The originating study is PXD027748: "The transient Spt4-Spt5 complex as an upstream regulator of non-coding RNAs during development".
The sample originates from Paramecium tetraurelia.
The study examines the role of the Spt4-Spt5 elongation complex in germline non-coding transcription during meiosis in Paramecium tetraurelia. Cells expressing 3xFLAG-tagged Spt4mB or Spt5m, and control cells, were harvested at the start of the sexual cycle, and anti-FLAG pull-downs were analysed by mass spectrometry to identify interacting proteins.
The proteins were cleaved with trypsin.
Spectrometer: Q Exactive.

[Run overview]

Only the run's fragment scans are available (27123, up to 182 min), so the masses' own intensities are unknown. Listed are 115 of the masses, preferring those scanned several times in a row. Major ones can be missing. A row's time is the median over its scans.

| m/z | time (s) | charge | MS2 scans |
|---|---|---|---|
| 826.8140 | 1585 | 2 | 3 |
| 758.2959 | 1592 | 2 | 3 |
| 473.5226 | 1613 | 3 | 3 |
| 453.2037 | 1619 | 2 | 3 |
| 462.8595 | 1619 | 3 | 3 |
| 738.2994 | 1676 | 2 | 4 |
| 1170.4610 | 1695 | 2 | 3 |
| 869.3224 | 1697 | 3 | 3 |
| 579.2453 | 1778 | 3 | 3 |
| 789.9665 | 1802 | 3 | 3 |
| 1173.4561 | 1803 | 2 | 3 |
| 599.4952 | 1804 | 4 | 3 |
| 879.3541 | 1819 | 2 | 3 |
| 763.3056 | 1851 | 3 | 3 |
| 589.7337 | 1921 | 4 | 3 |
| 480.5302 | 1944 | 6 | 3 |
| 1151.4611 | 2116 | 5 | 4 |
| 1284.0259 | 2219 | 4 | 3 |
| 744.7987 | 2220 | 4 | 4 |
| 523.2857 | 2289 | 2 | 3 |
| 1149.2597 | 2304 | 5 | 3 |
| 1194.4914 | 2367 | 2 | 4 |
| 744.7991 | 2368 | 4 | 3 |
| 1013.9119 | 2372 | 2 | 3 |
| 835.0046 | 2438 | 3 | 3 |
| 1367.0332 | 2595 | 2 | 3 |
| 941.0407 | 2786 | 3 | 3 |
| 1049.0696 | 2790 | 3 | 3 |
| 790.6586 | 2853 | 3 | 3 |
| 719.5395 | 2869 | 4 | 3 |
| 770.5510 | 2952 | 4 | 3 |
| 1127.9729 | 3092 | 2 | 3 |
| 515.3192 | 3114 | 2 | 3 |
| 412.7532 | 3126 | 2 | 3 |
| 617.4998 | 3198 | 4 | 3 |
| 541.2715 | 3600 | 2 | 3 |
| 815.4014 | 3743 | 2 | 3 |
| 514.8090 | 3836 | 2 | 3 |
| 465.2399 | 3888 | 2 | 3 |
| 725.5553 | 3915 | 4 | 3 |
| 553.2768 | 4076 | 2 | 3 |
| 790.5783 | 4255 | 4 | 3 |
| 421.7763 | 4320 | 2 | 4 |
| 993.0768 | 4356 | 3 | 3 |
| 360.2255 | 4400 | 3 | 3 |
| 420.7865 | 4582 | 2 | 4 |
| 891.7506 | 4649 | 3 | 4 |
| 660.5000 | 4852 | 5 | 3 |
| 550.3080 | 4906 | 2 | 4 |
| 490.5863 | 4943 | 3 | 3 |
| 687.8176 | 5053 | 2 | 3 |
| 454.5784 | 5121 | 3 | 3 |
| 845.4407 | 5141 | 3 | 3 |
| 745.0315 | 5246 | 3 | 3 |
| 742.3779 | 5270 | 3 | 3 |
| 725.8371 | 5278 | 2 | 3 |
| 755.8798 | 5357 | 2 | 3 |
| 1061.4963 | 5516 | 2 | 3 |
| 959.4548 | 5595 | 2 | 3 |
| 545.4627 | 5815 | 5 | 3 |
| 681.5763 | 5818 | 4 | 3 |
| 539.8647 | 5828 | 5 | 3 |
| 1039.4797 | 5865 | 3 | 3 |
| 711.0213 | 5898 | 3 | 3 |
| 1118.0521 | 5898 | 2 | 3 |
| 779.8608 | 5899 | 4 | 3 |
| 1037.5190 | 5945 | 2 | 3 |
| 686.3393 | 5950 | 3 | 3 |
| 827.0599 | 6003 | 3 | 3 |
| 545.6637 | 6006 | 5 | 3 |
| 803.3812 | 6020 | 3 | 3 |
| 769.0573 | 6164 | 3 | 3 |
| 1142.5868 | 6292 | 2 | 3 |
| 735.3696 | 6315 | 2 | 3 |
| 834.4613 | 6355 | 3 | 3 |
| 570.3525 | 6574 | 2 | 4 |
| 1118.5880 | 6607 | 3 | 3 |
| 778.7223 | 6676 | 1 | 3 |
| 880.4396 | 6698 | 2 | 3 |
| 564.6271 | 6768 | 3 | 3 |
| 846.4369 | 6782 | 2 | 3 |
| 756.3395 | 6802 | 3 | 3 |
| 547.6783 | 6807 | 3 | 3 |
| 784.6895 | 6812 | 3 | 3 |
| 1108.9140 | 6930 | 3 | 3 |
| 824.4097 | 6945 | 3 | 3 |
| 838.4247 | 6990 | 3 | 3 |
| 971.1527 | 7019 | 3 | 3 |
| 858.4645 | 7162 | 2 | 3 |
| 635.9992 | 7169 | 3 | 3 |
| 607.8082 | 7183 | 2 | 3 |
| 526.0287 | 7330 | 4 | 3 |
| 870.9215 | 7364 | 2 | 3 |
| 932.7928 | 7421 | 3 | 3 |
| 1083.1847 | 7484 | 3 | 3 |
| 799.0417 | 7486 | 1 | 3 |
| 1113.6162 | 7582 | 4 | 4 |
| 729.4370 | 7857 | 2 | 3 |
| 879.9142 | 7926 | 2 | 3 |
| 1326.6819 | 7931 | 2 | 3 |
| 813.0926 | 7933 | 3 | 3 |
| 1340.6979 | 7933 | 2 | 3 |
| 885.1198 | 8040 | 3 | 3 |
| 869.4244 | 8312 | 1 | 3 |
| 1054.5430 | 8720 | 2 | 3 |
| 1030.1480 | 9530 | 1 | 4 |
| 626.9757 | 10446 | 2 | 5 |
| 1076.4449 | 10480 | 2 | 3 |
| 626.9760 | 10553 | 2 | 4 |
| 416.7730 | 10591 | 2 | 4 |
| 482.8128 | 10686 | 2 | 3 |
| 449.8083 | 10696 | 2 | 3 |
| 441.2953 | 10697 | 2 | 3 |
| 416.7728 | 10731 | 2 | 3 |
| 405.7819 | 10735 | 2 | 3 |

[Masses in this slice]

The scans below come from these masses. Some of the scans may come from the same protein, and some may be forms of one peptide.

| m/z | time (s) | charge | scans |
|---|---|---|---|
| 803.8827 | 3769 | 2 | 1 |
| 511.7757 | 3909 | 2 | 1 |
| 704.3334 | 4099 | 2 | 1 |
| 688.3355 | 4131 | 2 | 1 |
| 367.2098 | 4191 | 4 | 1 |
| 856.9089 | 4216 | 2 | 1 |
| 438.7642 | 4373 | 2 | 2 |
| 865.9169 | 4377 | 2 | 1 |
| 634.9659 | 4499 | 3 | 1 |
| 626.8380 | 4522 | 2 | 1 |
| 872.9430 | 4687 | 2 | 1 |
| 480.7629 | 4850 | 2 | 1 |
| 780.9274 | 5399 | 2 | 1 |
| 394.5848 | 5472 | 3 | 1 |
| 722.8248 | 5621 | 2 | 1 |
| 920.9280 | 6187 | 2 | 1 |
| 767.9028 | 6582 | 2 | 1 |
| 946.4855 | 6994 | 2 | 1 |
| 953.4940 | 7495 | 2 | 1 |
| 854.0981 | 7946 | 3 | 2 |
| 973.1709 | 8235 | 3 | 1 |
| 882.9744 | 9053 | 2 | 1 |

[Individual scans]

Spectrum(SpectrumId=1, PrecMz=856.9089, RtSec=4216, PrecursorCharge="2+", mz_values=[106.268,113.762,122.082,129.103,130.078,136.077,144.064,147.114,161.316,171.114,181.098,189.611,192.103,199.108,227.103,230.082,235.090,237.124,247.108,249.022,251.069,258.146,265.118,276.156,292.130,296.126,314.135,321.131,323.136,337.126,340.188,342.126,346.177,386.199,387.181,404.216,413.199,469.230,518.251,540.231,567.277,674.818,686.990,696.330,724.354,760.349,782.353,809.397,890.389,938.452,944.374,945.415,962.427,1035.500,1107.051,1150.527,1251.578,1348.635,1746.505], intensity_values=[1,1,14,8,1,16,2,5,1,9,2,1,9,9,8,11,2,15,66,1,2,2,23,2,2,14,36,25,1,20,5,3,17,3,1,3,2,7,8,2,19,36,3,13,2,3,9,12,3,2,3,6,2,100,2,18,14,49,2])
Candidate: YTVPTDPELEYQEK at M+1
Certainty: 0.99
Not ruled out: nothing close
Peak labels:
y1+	147.114
y2+	276.156
y3+	404.216
y4+	567.277
y5+	696.330
y6+	809.397
y7+	938.452
y8+	1035.500
y8++	518.251
y9+	1150.527
y10+	1251.578
y11+	1348.635
y11++	674.818
y12++	724.354
b2+	265.118
y1-H2O+	129.103
y2-H2O+	258.146
y3-H2O+	386.199
y3-NH3+	387.181
b2-H2O+	247.108
b3-H2O+	346.177
a2+	237.124
int(PT-CO)	171.114
int(PT-H2O)	181.098
int(PT)	199.108
int(PE)	227.103
int(YQ)	292.130
int(PTD-H2O)	296.126
int(PTD)	314.135
int(PEL)	340.188
int(PELE)	469.230
int(PTDPE)	540.231
int(PELEYQ)	760.349
Imm-Y	136.077

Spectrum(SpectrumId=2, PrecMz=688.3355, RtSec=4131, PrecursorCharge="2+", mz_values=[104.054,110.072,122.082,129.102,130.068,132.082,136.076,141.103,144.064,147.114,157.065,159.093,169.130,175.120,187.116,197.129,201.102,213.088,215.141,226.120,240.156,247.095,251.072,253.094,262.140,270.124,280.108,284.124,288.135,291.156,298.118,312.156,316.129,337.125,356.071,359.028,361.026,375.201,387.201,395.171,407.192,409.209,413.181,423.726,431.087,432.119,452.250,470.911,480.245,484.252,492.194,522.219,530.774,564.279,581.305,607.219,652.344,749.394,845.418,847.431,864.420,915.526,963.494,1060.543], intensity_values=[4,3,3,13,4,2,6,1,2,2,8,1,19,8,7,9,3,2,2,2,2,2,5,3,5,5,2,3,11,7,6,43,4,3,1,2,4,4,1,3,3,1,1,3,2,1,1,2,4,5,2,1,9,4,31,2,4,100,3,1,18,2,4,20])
Candidate: EWPVDPAPPPDR
Certainty: 0.99
Not ruled out: nothing close
Peak labels:
y1+	175.120
y3+	387.201
y4+	484.252
y5+	581.305
y6+	652.344
y7+	749.394
y7++	375.201
y8+	864.420
y9+	963.494
y10+	1060.543
y10++	530.774
b2+	316.129
b3+	413.181
y5-NH3+	564.279
b2-H2O+	298.118
b3-H2O+	395.171
a2+	288.135
int(PV)	197.129
int(DP)	213.088
int(DPA)	284.124
int(PVD)	312.156
int(PPPD)	407.192
int(PVDP)	409.209
int(PVDPA)	480.245
Imm-W	159.093

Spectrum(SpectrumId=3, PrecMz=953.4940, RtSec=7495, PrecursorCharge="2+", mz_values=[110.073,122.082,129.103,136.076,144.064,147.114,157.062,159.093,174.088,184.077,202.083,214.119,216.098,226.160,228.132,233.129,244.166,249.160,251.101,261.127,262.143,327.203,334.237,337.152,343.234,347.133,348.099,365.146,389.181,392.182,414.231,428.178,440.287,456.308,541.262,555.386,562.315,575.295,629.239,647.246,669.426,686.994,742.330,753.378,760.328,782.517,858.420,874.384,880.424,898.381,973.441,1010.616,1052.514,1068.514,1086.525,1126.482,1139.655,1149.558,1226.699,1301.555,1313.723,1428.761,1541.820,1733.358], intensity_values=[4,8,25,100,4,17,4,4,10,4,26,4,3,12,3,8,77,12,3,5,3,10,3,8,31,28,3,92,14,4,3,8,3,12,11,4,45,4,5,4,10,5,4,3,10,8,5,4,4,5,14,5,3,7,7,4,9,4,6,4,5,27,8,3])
Candidate: NSYIDSSEDLLNVIVPK
Certainty: 0.99
Not ruled out: nothing close
Peak labels:
y1+	147.114
y2+	244.166
y3+	343.234
y5+	555.386
y6+	669.426
y7+	782.517
y9+	1010.616
y10+	1139.655
y11+	1226.699
y12+	1313.723
y13+	1428.761
y14+	1541.820
b2+	202.083
b3+	365.146
y1-H2O+	129.103
b3-H2O+	347.133
a2+	174.088
a3+	337.152
int(NV)	214.119
int(LN)	228.132
int(SY)	251.101
int(LNV)	327.203
int(YID)	392.182
int(LLNV)	440.287
Imm-Y	136.076

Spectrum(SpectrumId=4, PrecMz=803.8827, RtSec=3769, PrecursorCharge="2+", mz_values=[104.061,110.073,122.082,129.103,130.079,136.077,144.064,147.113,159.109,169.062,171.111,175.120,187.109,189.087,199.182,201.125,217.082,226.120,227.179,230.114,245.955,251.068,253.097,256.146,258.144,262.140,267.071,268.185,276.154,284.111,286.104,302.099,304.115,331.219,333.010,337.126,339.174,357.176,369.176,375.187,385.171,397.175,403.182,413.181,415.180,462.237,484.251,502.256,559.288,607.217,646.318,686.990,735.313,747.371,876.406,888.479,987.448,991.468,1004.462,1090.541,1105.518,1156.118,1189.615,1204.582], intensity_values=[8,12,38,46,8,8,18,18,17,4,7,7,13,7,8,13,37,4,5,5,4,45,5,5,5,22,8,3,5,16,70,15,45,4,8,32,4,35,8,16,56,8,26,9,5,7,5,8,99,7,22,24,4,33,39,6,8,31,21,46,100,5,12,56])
Candidate: TDSVVTQETSPWEK
Certainty: 0.99
Not ruled out: nothing close
Peak labels:
y1+	147.113
y2+	276.154
y3+	462.237
y4+	559.288
y5+	646.318
y6+	747.371
y7+	876.406
y8+	1004.462
y9+	1105.518
y10+	1204.582
b2+	217.082
b3+	304.115
b4+	403.182
b5+	502.256
y1-H2O+	129.103
y2-H2O+	258.144
y8-NH3+	987.448
b3-H2O+	286.104
b4-H2O+	385.171
a2+	189.087
a4+	375.187
int(SV)	187.109
int(VT)	201.125
int(TQ)	230.114
int(PWE)	413.181
int(ETSP)	415.180

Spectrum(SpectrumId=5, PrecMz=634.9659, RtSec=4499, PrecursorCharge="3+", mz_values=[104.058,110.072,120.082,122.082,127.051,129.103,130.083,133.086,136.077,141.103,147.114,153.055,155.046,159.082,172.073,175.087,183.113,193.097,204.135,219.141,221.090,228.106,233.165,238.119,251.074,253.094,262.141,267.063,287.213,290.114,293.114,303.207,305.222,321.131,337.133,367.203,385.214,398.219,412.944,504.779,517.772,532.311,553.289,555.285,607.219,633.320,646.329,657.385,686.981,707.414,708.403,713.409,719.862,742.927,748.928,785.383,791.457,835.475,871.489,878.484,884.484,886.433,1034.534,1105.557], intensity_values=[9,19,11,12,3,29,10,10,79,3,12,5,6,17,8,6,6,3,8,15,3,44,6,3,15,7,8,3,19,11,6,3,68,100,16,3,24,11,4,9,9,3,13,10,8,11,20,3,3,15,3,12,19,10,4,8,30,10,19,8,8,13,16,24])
Candidate: GNYEFWAGSGRPVNYGK at M+1
Certainty: 0.75
Not ruled out: GN[+0.9840]YEFWAGSGRPVNYGK (confidence 0.10)
The 1 Da shift has two readings: isotope or deamidation.
Peak labels (first sequence):
y1+	147.114
y2+	204.135
y3+	367.203
y10+	1034.534
y10++	517.772
y11+	1105.557
y11++	553.289
y12++	646.329
y13++	719.862
b2+	172.073
y1-H2O+	129.103
b2-NH3+	155.046
Imm-F	120.082
Imm-Y	136.077

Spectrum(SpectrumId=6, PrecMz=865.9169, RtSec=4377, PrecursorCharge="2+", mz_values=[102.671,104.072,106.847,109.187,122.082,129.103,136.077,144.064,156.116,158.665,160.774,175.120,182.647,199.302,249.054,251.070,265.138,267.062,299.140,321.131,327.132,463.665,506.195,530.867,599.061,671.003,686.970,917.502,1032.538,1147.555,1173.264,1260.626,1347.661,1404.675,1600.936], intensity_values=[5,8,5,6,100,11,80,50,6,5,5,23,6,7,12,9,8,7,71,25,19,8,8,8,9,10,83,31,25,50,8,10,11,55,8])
Candidate: YYGSLDDTEAQTVIR
Certainty: 0.99
Not ruled out: nothing close
Peak labels:
y1+	175.120
y8+	917.502
y9+	1032.538
y10+	1147.555
y11+	1260.626
y12+	1347.661
y13+	1404.675
b2+	327.132
a2+	299.140
Imm-Y	136.077

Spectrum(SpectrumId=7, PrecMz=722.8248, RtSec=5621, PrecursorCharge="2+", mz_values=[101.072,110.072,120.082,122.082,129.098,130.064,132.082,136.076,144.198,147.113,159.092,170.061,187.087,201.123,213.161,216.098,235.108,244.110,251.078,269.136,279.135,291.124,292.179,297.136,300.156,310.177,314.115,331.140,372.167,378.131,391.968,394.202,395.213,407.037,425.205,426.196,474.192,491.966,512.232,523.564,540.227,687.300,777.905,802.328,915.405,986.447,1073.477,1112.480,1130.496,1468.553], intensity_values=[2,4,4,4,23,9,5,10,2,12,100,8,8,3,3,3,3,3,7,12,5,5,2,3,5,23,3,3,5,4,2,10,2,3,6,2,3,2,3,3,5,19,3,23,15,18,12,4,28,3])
Candidate: GAWGSAIDFDDYK
Certainty: 0.99
Not ruled out: nothing close
Peak labels:
y1+	147.113
y2+	310.177
y3+	425.205
y4+	540.227
y5+	687.300
y6+	802.328
y7+	915.405
y8+	986.447
y9+	1073.477
y10+	1130.496
b4+	372.167
y10-H2O+	1112.480
b3-H2O+	297.136
b6-H2O+	512.232
a2+	101.072
int(GSA)	216.098
int(WG)	244.110
int(AID)	300.156
int(WGS)	331.140
int(DFD)	378.131
Imm-F	120.082
Imm-Y	136.076
Imm-W	159.092

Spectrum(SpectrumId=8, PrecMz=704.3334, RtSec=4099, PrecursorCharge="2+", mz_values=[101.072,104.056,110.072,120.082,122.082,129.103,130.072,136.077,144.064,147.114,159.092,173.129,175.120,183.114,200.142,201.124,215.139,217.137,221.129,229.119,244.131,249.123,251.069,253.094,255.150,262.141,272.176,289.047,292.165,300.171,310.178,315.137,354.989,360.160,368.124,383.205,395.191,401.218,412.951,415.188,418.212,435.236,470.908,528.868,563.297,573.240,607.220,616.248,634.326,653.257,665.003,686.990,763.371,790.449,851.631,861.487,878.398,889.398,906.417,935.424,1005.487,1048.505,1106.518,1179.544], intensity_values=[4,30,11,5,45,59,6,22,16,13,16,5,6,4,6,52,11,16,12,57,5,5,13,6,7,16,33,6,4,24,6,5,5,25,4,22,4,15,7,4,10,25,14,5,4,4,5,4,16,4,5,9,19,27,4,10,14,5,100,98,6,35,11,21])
Candidate: DIMIGDEAQPYR
Certainty: 0.99
Not ruled out: nothing close
Peak labels:
y1+	175.120
y3+	435.236
y4+	563.297
y5+	634.326
y6+	763.371
y7+	878.398
y8+	935.424
y9+	1048.505
y10+	1179.544
b2+	229.119
b3+	360.160
y3-NH3+	418.212
a2+	201.124
Imm-Q	101.072
Imm-Y	136.077

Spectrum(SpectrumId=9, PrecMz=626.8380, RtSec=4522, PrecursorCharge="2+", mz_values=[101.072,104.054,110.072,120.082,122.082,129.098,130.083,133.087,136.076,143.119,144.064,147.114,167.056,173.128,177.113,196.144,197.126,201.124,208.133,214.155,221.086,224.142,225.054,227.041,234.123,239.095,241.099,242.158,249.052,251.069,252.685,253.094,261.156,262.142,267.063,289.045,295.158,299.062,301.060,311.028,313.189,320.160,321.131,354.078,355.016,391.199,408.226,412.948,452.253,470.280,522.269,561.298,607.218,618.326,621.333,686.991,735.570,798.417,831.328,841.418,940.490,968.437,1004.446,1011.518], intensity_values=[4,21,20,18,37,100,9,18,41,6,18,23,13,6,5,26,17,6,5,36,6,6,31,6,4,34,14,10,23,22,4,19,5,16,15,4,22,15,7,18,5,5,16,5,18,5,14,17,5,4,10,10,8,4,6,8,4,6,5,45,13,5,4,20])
Candidate: QIAVGYVNFNK
Certainty: 0.99
Not ruled out: nothing close
Peak labels:
y1+	147.114
y2+	261.156
y3+	408.226
y4+	522.269
y5+	621.333
y7+	841.418
y8+	940.490
y9+	1011.518
b3+	313.189
y3-NH3+	391.199
b2-H2O+	224.142
b5-NH3+	452.253
a1+	101.072
a2+	214.155
precursor-NH3++	618.326
int(VGY)	320.160
Imm-F	120.082
Imm-Y	136.076

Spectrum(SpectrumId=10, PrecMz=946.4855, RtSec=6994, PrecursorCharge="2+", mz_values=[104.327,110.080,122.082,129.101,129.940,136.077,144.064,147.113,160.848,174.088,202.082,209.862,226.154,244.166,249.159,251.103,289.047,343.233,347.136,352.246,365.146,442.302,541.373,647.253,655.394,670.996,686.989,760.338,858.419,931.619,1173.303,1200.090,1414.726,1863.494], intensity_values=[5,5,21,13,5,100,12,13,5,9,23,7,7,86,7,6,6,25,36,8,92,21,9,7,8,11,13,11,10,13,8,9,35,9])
Candidate: NSYIDSSEDLLNVVVPK
Certainty: 0.99
Not ruled out: nothing close
Peak labels:
y1+	147.113
y2+	244.166
y3+	343.233
y4+	442.302
y5+	541.373
y13+	1414.726
b2+	202.082
b3+	365.146
y1-H2O+	129.101
y2-H2O+	226.154
b3-H2O+	347.136
a2+	174.088
int(SY)	251.103
Imm-Y	136.077

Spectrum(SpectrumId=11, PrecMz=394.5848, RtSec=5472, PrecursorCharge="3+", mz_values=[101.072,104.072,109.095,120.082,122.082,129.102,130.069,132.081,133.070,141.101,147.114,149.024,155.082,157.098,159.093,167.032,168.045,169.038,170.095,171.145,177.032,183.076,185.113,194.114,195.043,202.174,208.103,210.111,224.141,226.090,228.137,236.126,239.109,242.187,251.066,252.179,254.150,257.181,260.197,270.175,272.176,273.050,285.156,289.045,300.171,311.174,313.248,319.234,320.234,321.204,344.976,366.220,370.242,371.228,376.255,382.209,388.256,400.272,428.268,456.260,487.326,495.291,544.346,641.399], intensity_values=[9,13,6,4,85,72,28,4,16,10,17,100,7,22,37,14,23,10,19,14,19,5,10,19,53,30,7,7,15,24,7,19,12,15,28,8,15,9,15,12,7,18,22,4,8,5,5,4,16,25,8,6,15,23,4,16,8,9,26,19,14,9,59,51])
Candidate: IKLWPGVQLK
Certainty: 0.99
Not ruled out: nothing close
Peak labels:
y1+	147.114
y2+	260.197
y3+	388.256
y4+	487.326
y5+	544.346
y6+	641.399
y6++	321.204
b2+	242.187
y1-H2O+	129.102
y3-NH3+	371.228
int(PGV)	254.150
int(GVQ)	285.156
int(PGVQ)	382.209
int(KLW)	428.268
int(PGVQL)	495.291
Imm-Q	101.072
Imm-W	159.093

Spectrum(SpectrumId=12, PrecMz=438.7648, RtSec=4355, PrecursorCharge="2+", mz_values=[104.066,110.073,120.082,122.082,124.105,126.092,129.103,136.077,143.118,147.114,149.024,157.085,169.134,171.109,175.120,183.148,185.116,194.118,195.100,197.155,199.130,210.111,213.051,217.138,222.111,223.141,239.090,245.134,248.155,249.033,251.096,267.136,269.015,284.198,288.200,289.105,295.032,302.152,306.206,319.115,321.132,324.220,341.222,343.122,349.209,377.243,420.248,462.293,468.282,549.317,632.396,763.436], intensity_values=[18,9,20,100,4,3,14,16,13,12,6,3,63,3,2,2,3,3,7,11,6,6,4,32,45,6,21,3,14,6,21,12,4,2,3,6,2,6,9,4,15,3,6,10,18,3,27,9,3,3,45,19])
Candidate: LMGILTTK
Certainty: 0.99
Not ruled out: nothing close
Peak labels:
y1+	147.114
y3+	349.209
y4+	462.293
y6+	632.396
y7+	763.436
b2+	245.134
b3+	302.152
y1-H2O+	129.103
a2+	217.138
int(GIL)	284.198

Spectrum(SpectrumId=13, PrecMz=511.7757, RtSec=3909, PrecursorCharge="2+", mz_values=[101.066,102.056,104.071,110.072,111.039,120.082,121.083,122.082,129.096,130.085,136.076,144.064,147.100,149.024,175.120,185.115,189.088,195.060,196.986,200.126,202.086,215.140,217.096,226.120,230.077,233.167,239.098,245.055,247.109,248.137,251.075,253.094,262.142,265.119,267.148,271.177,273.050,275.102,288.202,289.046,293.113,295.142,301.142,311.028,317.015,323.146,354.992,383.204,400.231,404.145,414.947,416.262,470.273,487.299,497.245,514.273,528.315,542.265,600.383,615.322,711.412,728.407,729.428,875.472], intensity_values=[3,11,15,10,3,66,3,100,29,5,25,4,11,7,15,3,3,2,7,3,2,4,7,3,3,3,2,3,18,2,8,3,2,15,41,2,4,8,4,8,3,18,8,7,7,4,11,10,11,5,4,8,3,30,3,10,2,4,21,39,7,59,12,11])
Candidate: FFITNPQR
Certainty: 0.99
Not ruled out: nothing close
Peak labels:
y1+	175.120
y3+	400.231
y4+	514.273
y5+	615.322
y6+	728.407
y7+	875.472
b2+	295.142
y3-NH3+	383.204
y4-NH3+	497.245
a2+	267.148
Imm-F	120.082
Probable co-eluting peptide: EYELAQLR [z=2] - y2+ 288.202, b2+ 293.113, y3+ 416.262, y4+ 487.299, y5+ 600.383, y6+ 729.428

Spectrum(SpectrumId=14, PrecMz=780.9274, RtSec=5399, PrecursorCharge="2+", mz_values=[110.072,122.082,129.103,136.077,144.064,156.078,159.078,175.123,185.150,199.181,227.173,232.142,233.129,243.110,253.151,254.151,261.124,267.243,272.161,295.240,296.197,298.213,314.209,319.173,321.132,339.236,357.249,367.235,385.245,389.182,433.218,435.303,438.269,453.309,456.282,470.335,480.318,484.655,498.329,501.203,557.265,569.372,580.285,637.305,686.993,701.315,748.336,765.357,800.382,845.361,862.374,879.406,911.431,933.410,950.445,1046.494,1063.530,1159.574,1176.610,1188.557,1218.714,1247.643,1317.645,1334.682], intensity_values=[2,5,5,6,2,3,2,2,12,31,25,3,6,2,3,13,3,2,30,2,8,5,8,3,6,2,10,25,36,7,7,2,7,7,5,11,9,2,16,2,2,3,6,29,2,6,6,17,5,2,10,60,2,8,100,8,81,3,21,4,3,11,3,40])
Candidate: ILSALLANQGFNSGR
Certainty: 0.99
Not ruled out: nothing close
Peak labels:
y2+	232.142
y3+	319.173
y4+	433.218
y5+	580.285
y6+	637.305
y7+	765.357
y8+	879.406
y9+	950.445
y10+	1063.530
y11+	1176.610
y12+	1247.643
y13+	1334.682
b2+	227.173
b3+	314.209
b4+	385.245
b5+	498.329
y7-NH3+	748.336
y8-NH3+	862.374
y9-NH3+	933.410
y10-NH3+	1046.494
y11-NH3+	1159.574
y13-NH3+	1317.645
b3-H2O+	296.197
b4-H2O+	367.235
b5-H2O+	480.318
a2+	199.181
a4+	357.249
a5+	470.335
int(SA)	159.078
int(NQ)	243.110
int(LSA-H2O)	254.151
int(LSA)	272.161
int(ALL)	298.213

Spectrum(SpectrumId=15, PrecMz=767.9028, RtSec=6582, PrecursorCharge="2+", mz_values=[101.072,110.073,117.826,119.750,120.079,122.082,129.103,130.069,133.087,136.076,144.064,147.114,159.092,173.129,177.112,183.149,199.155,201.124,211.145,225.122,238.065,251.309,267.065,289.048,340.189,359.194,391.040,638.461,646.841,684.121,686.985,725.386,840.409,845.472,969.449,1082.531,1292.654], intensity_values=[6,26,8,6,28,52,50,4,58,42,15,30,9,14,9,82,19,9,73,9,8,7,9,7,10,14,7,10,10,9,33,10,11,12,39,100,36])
Candidate: [+42.0106]-SIPIIEDSGTGYLK
Certainty: 0.95
Not ruled out: nothing close
Peak labels:
y1+	147.114
y7+	725.386
y8+	840.409
y9+	969.449
y10+	1082.531
y12+	1292.654
y12++	646.841
b3+	340.189
y1-H2O+	129.103
b2-H2O+	225.122
Imm-Y	136.076

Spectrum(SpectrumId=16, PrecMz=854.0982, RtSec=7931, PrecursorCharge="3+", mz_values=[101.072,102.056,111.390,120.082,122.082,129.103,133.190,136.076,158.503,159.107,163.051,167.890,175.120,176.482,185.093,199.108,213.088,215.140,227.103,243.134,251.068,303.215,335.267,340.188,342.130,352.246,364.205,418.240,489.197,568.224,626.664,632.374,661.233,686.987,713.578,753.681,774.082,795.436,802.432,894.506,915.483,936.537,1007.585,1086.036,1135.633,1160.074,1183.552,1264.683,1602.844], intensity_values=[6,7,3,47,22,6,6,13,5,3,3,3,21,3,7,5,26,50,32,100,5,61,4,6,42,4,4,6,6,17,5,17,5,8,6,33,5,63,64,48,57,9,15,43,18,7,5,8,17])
Candidate: LEFPDEPEPELEQLVYTLDKR
Certainty: 0.99
Not ruled out: nothing close
Peak labels:
y1+	175.120
y2+	303.215
y3+	418.240
y5+	632.374
y6+	795.436
y7+	894.506
y8+	1007.585
y9+	1135.633
y10+	1264.683
y13++	802.432
y15++	915.483
y18++	1086.036
b2+	243.134
a2+	215.140
int(PD-CO)	185.093
int(EP-CO)	199.108
int(PD)	213.088
int(EP)	227.103
int(PEL)	340.188
int(PDE)	342.130
int(EFPD)	489.197
int(PDEPE)	568.224
Imm-Q	101.072
Imm-E	102.056
Imm-F	120.082
Imm-Y	136.076

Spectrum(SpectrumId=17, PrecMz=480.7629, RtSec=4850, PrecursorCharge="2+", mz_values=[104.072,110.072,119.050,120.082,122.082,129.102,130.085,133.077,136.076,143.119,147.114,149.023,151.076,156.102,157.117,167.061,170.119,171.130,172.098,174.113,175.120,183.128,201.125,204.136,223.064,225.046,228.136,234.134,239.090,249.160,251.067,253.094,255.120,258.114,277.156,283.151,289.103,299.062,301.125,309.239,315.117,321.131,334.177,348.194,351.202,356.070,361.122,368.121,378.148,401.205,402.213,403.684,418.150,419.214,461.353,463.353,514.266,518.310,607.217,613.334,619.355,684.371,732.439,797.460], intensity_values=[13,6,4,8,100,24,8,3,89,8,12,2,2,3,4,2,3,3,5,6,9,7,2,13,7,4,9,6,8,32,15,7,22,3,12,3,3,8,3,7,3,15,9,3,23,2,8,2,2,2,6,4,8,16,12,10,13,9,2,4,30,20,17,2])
Candidate: YLAVYFGK
Certainty: 0.99
Not ruled out: nothing close
Peak labels:
y1+	147.114
y2+	204.136
y3+	351.202
y4+	514.266
y5+	613.334
y6+	684.371
y7+	797.460
b2+	277.156
b3+	348.194
y1-H2O+	129.102
y1-NH3+	130.085
y3-NH3+	334.177
a2+	249.160
Imm-F	120.082
Imm-Y	136.076

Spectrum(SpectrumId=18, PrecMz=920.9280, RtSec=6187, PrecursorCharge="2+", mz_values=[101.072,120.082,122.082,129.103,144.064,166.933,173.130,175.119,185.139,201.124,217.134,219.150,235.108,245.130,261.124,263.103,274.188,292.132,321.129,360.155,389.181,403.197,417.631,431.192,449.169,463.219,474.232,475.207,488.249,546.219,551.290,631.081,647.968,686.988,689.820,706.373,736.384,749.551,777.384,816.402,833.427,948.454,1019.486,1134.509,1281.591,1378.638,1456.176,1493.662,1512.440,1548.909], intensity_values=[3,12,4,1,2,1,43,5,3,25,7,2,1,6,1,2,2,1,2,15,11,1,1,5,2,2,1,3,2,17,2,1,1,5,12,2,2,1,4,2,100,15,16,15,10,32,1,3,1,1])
Candidate: TVFDPFDADPANNYVR
Certainty: 0.99
Not ruled out: nothing close
Peak labels:
y1+	175.119
y2+	274.188
y4+	551.290
y6+	736.384
y7+	833.427
y8+	948.454
y9+	1019.486
y10+	1134.509
y11+	1281.591
y12+	1378.638
y12++	689.820
y13+	1493.662
b2+	201.124
b4+	463.219
y7-NH3+	816.402
a2+	173.130
int(PF-CO)	217.134
int(FD-CO)	235.108
int(PF)	245.130
int(FD)	263.103
int(FDP)	360.155
int(PFDA)	431.192
int(FDAD)	449.169
int(PFDAD)	546.219
Imm-F	120.082

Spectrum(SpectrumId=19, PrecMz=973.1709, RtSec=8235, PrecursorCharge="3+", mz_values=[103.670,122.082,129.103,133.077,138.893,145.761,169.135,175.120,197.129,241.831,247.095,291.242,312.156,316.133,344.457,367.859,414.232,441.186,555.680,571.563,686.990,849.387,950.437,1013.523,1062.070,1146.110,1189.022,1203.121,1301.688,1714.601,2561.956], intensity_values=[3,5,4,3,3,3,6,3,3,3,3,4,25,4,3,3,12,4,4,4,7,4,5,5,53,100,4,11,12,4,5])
Relative to scan 2, this peptide measures about 1541.83 Da heavier. Shared peaks include that scan's b2+ and y1+. Shifted by that mass, divided by the ion's charge: scan 2's y7++ to 1146.110 (y22++ here), y10++ to 1301.688 (y25++ here).
Candidate: EWPVDPAPPPDRILSALLANQGFNSGR
Certainty: 0.60
Not ruled out: nothing close
Peak labels:
y1+	175.120
y9+	950.437
y20++	1062.070
y22++	1146.110
y25++	1301.688
b2+	316.133
int(PV-CO)	169.135
int(PV)	197.129
int(PVD)	312.156

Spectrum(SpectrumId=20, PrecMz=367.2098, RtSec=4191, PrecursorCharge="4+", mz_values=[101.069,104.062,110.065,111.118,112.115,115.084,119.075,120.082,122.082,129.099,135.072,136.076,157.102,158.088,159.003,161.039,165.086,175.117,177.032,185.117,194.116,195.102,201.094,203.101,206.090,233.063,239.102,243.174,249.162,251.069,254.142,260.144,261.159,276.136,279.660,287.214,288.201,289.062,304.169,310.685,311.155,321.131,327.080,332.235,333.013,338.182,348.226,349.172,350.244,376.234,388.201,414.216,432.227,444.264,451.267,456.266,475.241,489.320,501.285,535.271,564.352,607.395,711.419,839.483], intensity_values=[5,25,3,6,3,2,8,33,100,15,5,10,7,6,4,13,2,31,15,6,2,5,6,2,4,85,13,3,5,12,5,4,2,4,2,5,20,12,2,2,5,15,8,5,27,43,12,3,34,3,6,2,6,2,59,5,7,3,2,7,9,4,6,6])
Candidate: no reliable match

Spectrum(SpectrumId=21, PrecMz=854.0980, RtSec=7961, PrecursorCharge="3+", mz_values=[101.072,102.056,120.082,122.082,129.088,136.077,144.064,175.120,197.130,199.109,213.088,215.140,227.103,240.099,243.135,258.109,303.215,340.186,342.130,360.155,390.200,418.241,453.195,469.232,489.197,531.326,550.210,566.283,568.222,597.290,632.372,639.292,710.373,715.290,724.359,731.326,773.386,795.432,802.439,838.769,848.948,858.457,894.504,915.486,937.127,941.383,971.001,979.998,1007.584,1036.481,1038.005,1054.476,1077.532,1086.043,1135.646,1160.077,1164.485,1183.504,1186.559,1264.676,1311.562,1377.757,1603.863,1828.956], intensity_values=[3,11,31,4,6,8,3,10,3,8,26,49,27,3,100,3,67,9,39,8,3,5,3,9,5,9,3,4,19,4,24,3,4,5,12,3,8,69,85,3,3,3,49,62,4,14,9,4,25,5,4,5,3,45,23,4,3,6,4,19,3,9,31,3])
The same precursor as scan 16. The peaks in common include scan 16's y6+, y7+, y8+, y9+, y10+, y13++, y15++ and y18++.
Candidate: LEFPDEPEPELEQLVYTLDKR
Certainty: 0.99
Not ruled out: nothing close
Peak labels:
y1+	175.120
y2+	303.215
y3+	418.241
y4+	531.326
y5+	632.372
y6+	795.432
y7+	894.504
y8+	1007.584
y9+	1135.646
y10+	1264.676
y11+	1377.757
y13+	1603.863
y13++	802.439
y15++	915.486
y16++	979.998
y18++	1086.043
y19+++	773.386
b2+	243.135
b3+	390.200
b6+	731.326
b9+	1054.476
b10+	1183.504
y14-NH3++	858.457
y16-H2O++	971.001
y18-NH3++	1077.532
b9-H2O+	1036.481
a2+	215.140
int(EP-CO)	199.109
int(PD)	213.088
int(EP)	227.103
int(EQ-H2O)	240.099
int(EQ)	258.109
int(PEL)	340.186
int(PDE)	342.130
int(FPD)	360.155
int(EPEP)	453.195
int(EPEL)	469.232
int(EFPD)	489.197
int(PEPEL)	566.283
int(PDEPE)	568.222
int(PELEQ)	597.290
int(PELEQL)	710.373
Imm-Q	101.072
Imm-E	102.056
Imm-F	120.082
Imm-Y	136.077

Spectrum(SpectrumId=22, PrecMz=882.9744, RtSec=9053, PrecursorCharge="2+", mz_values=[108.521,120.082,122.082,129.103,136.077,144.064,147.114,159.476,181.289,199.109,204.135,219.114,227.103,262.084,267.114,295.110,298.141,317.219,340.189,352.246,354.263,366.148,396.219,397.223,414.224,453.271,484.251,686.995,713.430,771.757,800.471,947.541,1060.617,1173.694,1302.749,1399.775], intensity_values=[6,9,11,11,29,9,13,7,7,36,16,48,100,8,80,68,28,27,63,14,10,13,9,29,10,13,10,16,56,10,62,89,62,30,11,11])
Candidate: YMAPEILFSPWLLGK
Certainty: 0.99
Not ruled out: nothing close
Peak labels:
y1+	147.114
y2+	204.135
y3+	317.219
y6+	713.430
y7+	800.471
y8+	947.541
y9+	1060.617
y10+	1173.694
y11+	1302.749
y12+	1399.775
b2+	295.110
b3+	366.148
y1-H2O+	129.103
a2+	267.114
int(PE-CO)	199.109
int(PE)	227.103
int(APE)	298.141
int(PEI)	340.189
int(PWL)	397.223
int(PEIL)	453.271
Imm-F	120.082
Imm-Y	136.077

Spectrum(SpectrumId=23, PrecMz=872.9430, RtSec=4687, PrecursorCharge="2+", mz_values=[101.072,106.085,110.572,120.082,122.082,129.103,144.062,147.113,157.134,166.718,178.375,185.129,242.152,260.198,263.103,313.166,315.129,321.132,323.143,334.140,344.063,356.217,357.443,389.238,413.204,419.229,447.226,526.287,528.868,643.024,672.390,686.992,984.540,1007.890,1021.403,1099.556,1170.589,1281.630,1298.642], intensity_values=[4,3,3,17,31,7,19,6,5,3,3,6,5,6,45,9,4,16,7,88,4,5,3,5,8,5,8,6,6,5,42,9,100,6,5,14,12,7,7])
Candidate: FDALQADPNTPSVEIK
Certainty: 0.99
Not ruled out: nothing close
Peak labels:
y1+	147.113
y2+	260.198
y3+	389.238
y6+	672.390
y9+	984.540
y10+	1099.556
y11+	1170.589
y12+	1298.642
b2+	263.103
b3+	334.140
b4+	447.226
y1-H2O+	129.103
y12-NH3+	1281.630
a4+	419.229
int(AL-CO)	157.134
int(AL)	185.129
int(LQ)	242.152
int(QAD)	315.129
int(PSVE)	413.204
int(PSVEI)	526.287
Imm-Q	101.072
Imm-F	120.082

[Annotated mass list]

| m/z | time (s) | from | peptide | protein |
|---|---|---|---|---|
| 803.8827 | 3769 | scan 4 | TDSVVTQETSPWEK | Uncharacterized protein (A0BNR6) |
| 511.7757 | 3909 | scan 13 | FFITNPQR | Uncharacterized protein (A0BNR6) |
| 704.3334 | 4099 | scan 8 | DIMIGDEAQPYR | arp2-1 |
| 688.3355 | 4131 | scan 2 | EWPVDPAPPPDR | Uncharacterized protein (A0BNR6) |
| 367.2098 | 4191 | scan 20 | no label | - |
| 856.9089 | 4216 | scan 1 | YTVPTDPELEYQEK at M+1 | Uncharacterized protein (A0BNR6) |
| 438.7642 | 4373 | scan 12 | LMGILTTK | Ribosomal protein L17 (A0DYU1) |
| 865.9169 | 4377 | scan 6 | YYGSLDDTEAQTVIR | a variant or close relative of Uncharacterized protein (A0BNR6) |
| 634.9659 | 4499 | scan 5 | GNYEFWAGSGRPVNYGK at M+1 (uncertain) | Uncharacterized protein (A0BNR6) |
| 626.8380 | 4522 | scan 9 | QIAVGYVNFNK | Uncharacterized protein (A0BNR6) |
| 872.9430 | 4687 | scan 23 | FDALQADPNTPSVEIK | Ribosomal protein L17 (A0DYU1) |
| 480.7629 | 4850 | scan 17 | YLAVYFGK | Uncharacterized protein (A0BNR6) |
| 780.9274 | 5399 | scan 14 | ILSALLANQGFNSGR | Uncharacterized protein (A0BNR6) |
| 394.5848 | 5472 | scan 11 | IKLWPGVQLK | Uncharacterized protein (A0BNR6) |
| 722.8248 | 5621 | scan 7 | GAWGSAIDFDDYK | Uncharacterized protein (A0BNR6) |
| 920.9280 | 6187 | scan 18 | TVFDPFDADPANNYVR | Uncharacterized protein (A0BNR6) |
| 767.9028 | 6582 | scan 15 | [+42.0106]-SIPIIEDSGTGYLK | arp2-1 |
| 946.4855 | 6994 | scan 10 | NSYIDSSEDLLNVVVPK | a variant or close relative of Uncharacterized protein (A0BNR6) |
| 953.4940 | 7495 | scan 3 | NSYIDSSEDLLNVIVPK | Uncharacterized protein (A0BNR6) |
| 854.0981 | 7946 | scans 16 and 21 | LEFPDEPEPELEQLVYTLDKR | Uncharacterized protein (A0BNR6) |
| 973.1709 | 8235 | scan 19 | EWPVDPAPPPDRILSALLANQGFNSGR (uncertain) | Uncharacterized protein (A0BNR6), if the peptide is right |
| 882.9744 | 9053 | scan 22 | YMAPEILFSPWLLGK | arp2-1 |

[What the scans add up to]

- Scans 1, 2, 3, 4, 5, 6, 7, 9, 10, 11, 13, 14, 16, 17, 18 and 21: 15 peptides of Uncharacterized protein (GSPATT00030822001, A0BNR6) or of its close relatives. Scan 19 may belong here too.
- Scans 8, 15 and 22: 3 peptides of Actin-related protein 2-1 (arp2-1, Q3M0X2). These scans cover residues 2-15, 50-61 and 253-267 of its 391 residues.
- Scans 12 and 23: 2 peptides of Ribosomal protein L17 (GSPATT00003176001, A0DYU1). These scans cover residues 72-79 and 172-187 of its 224 residues.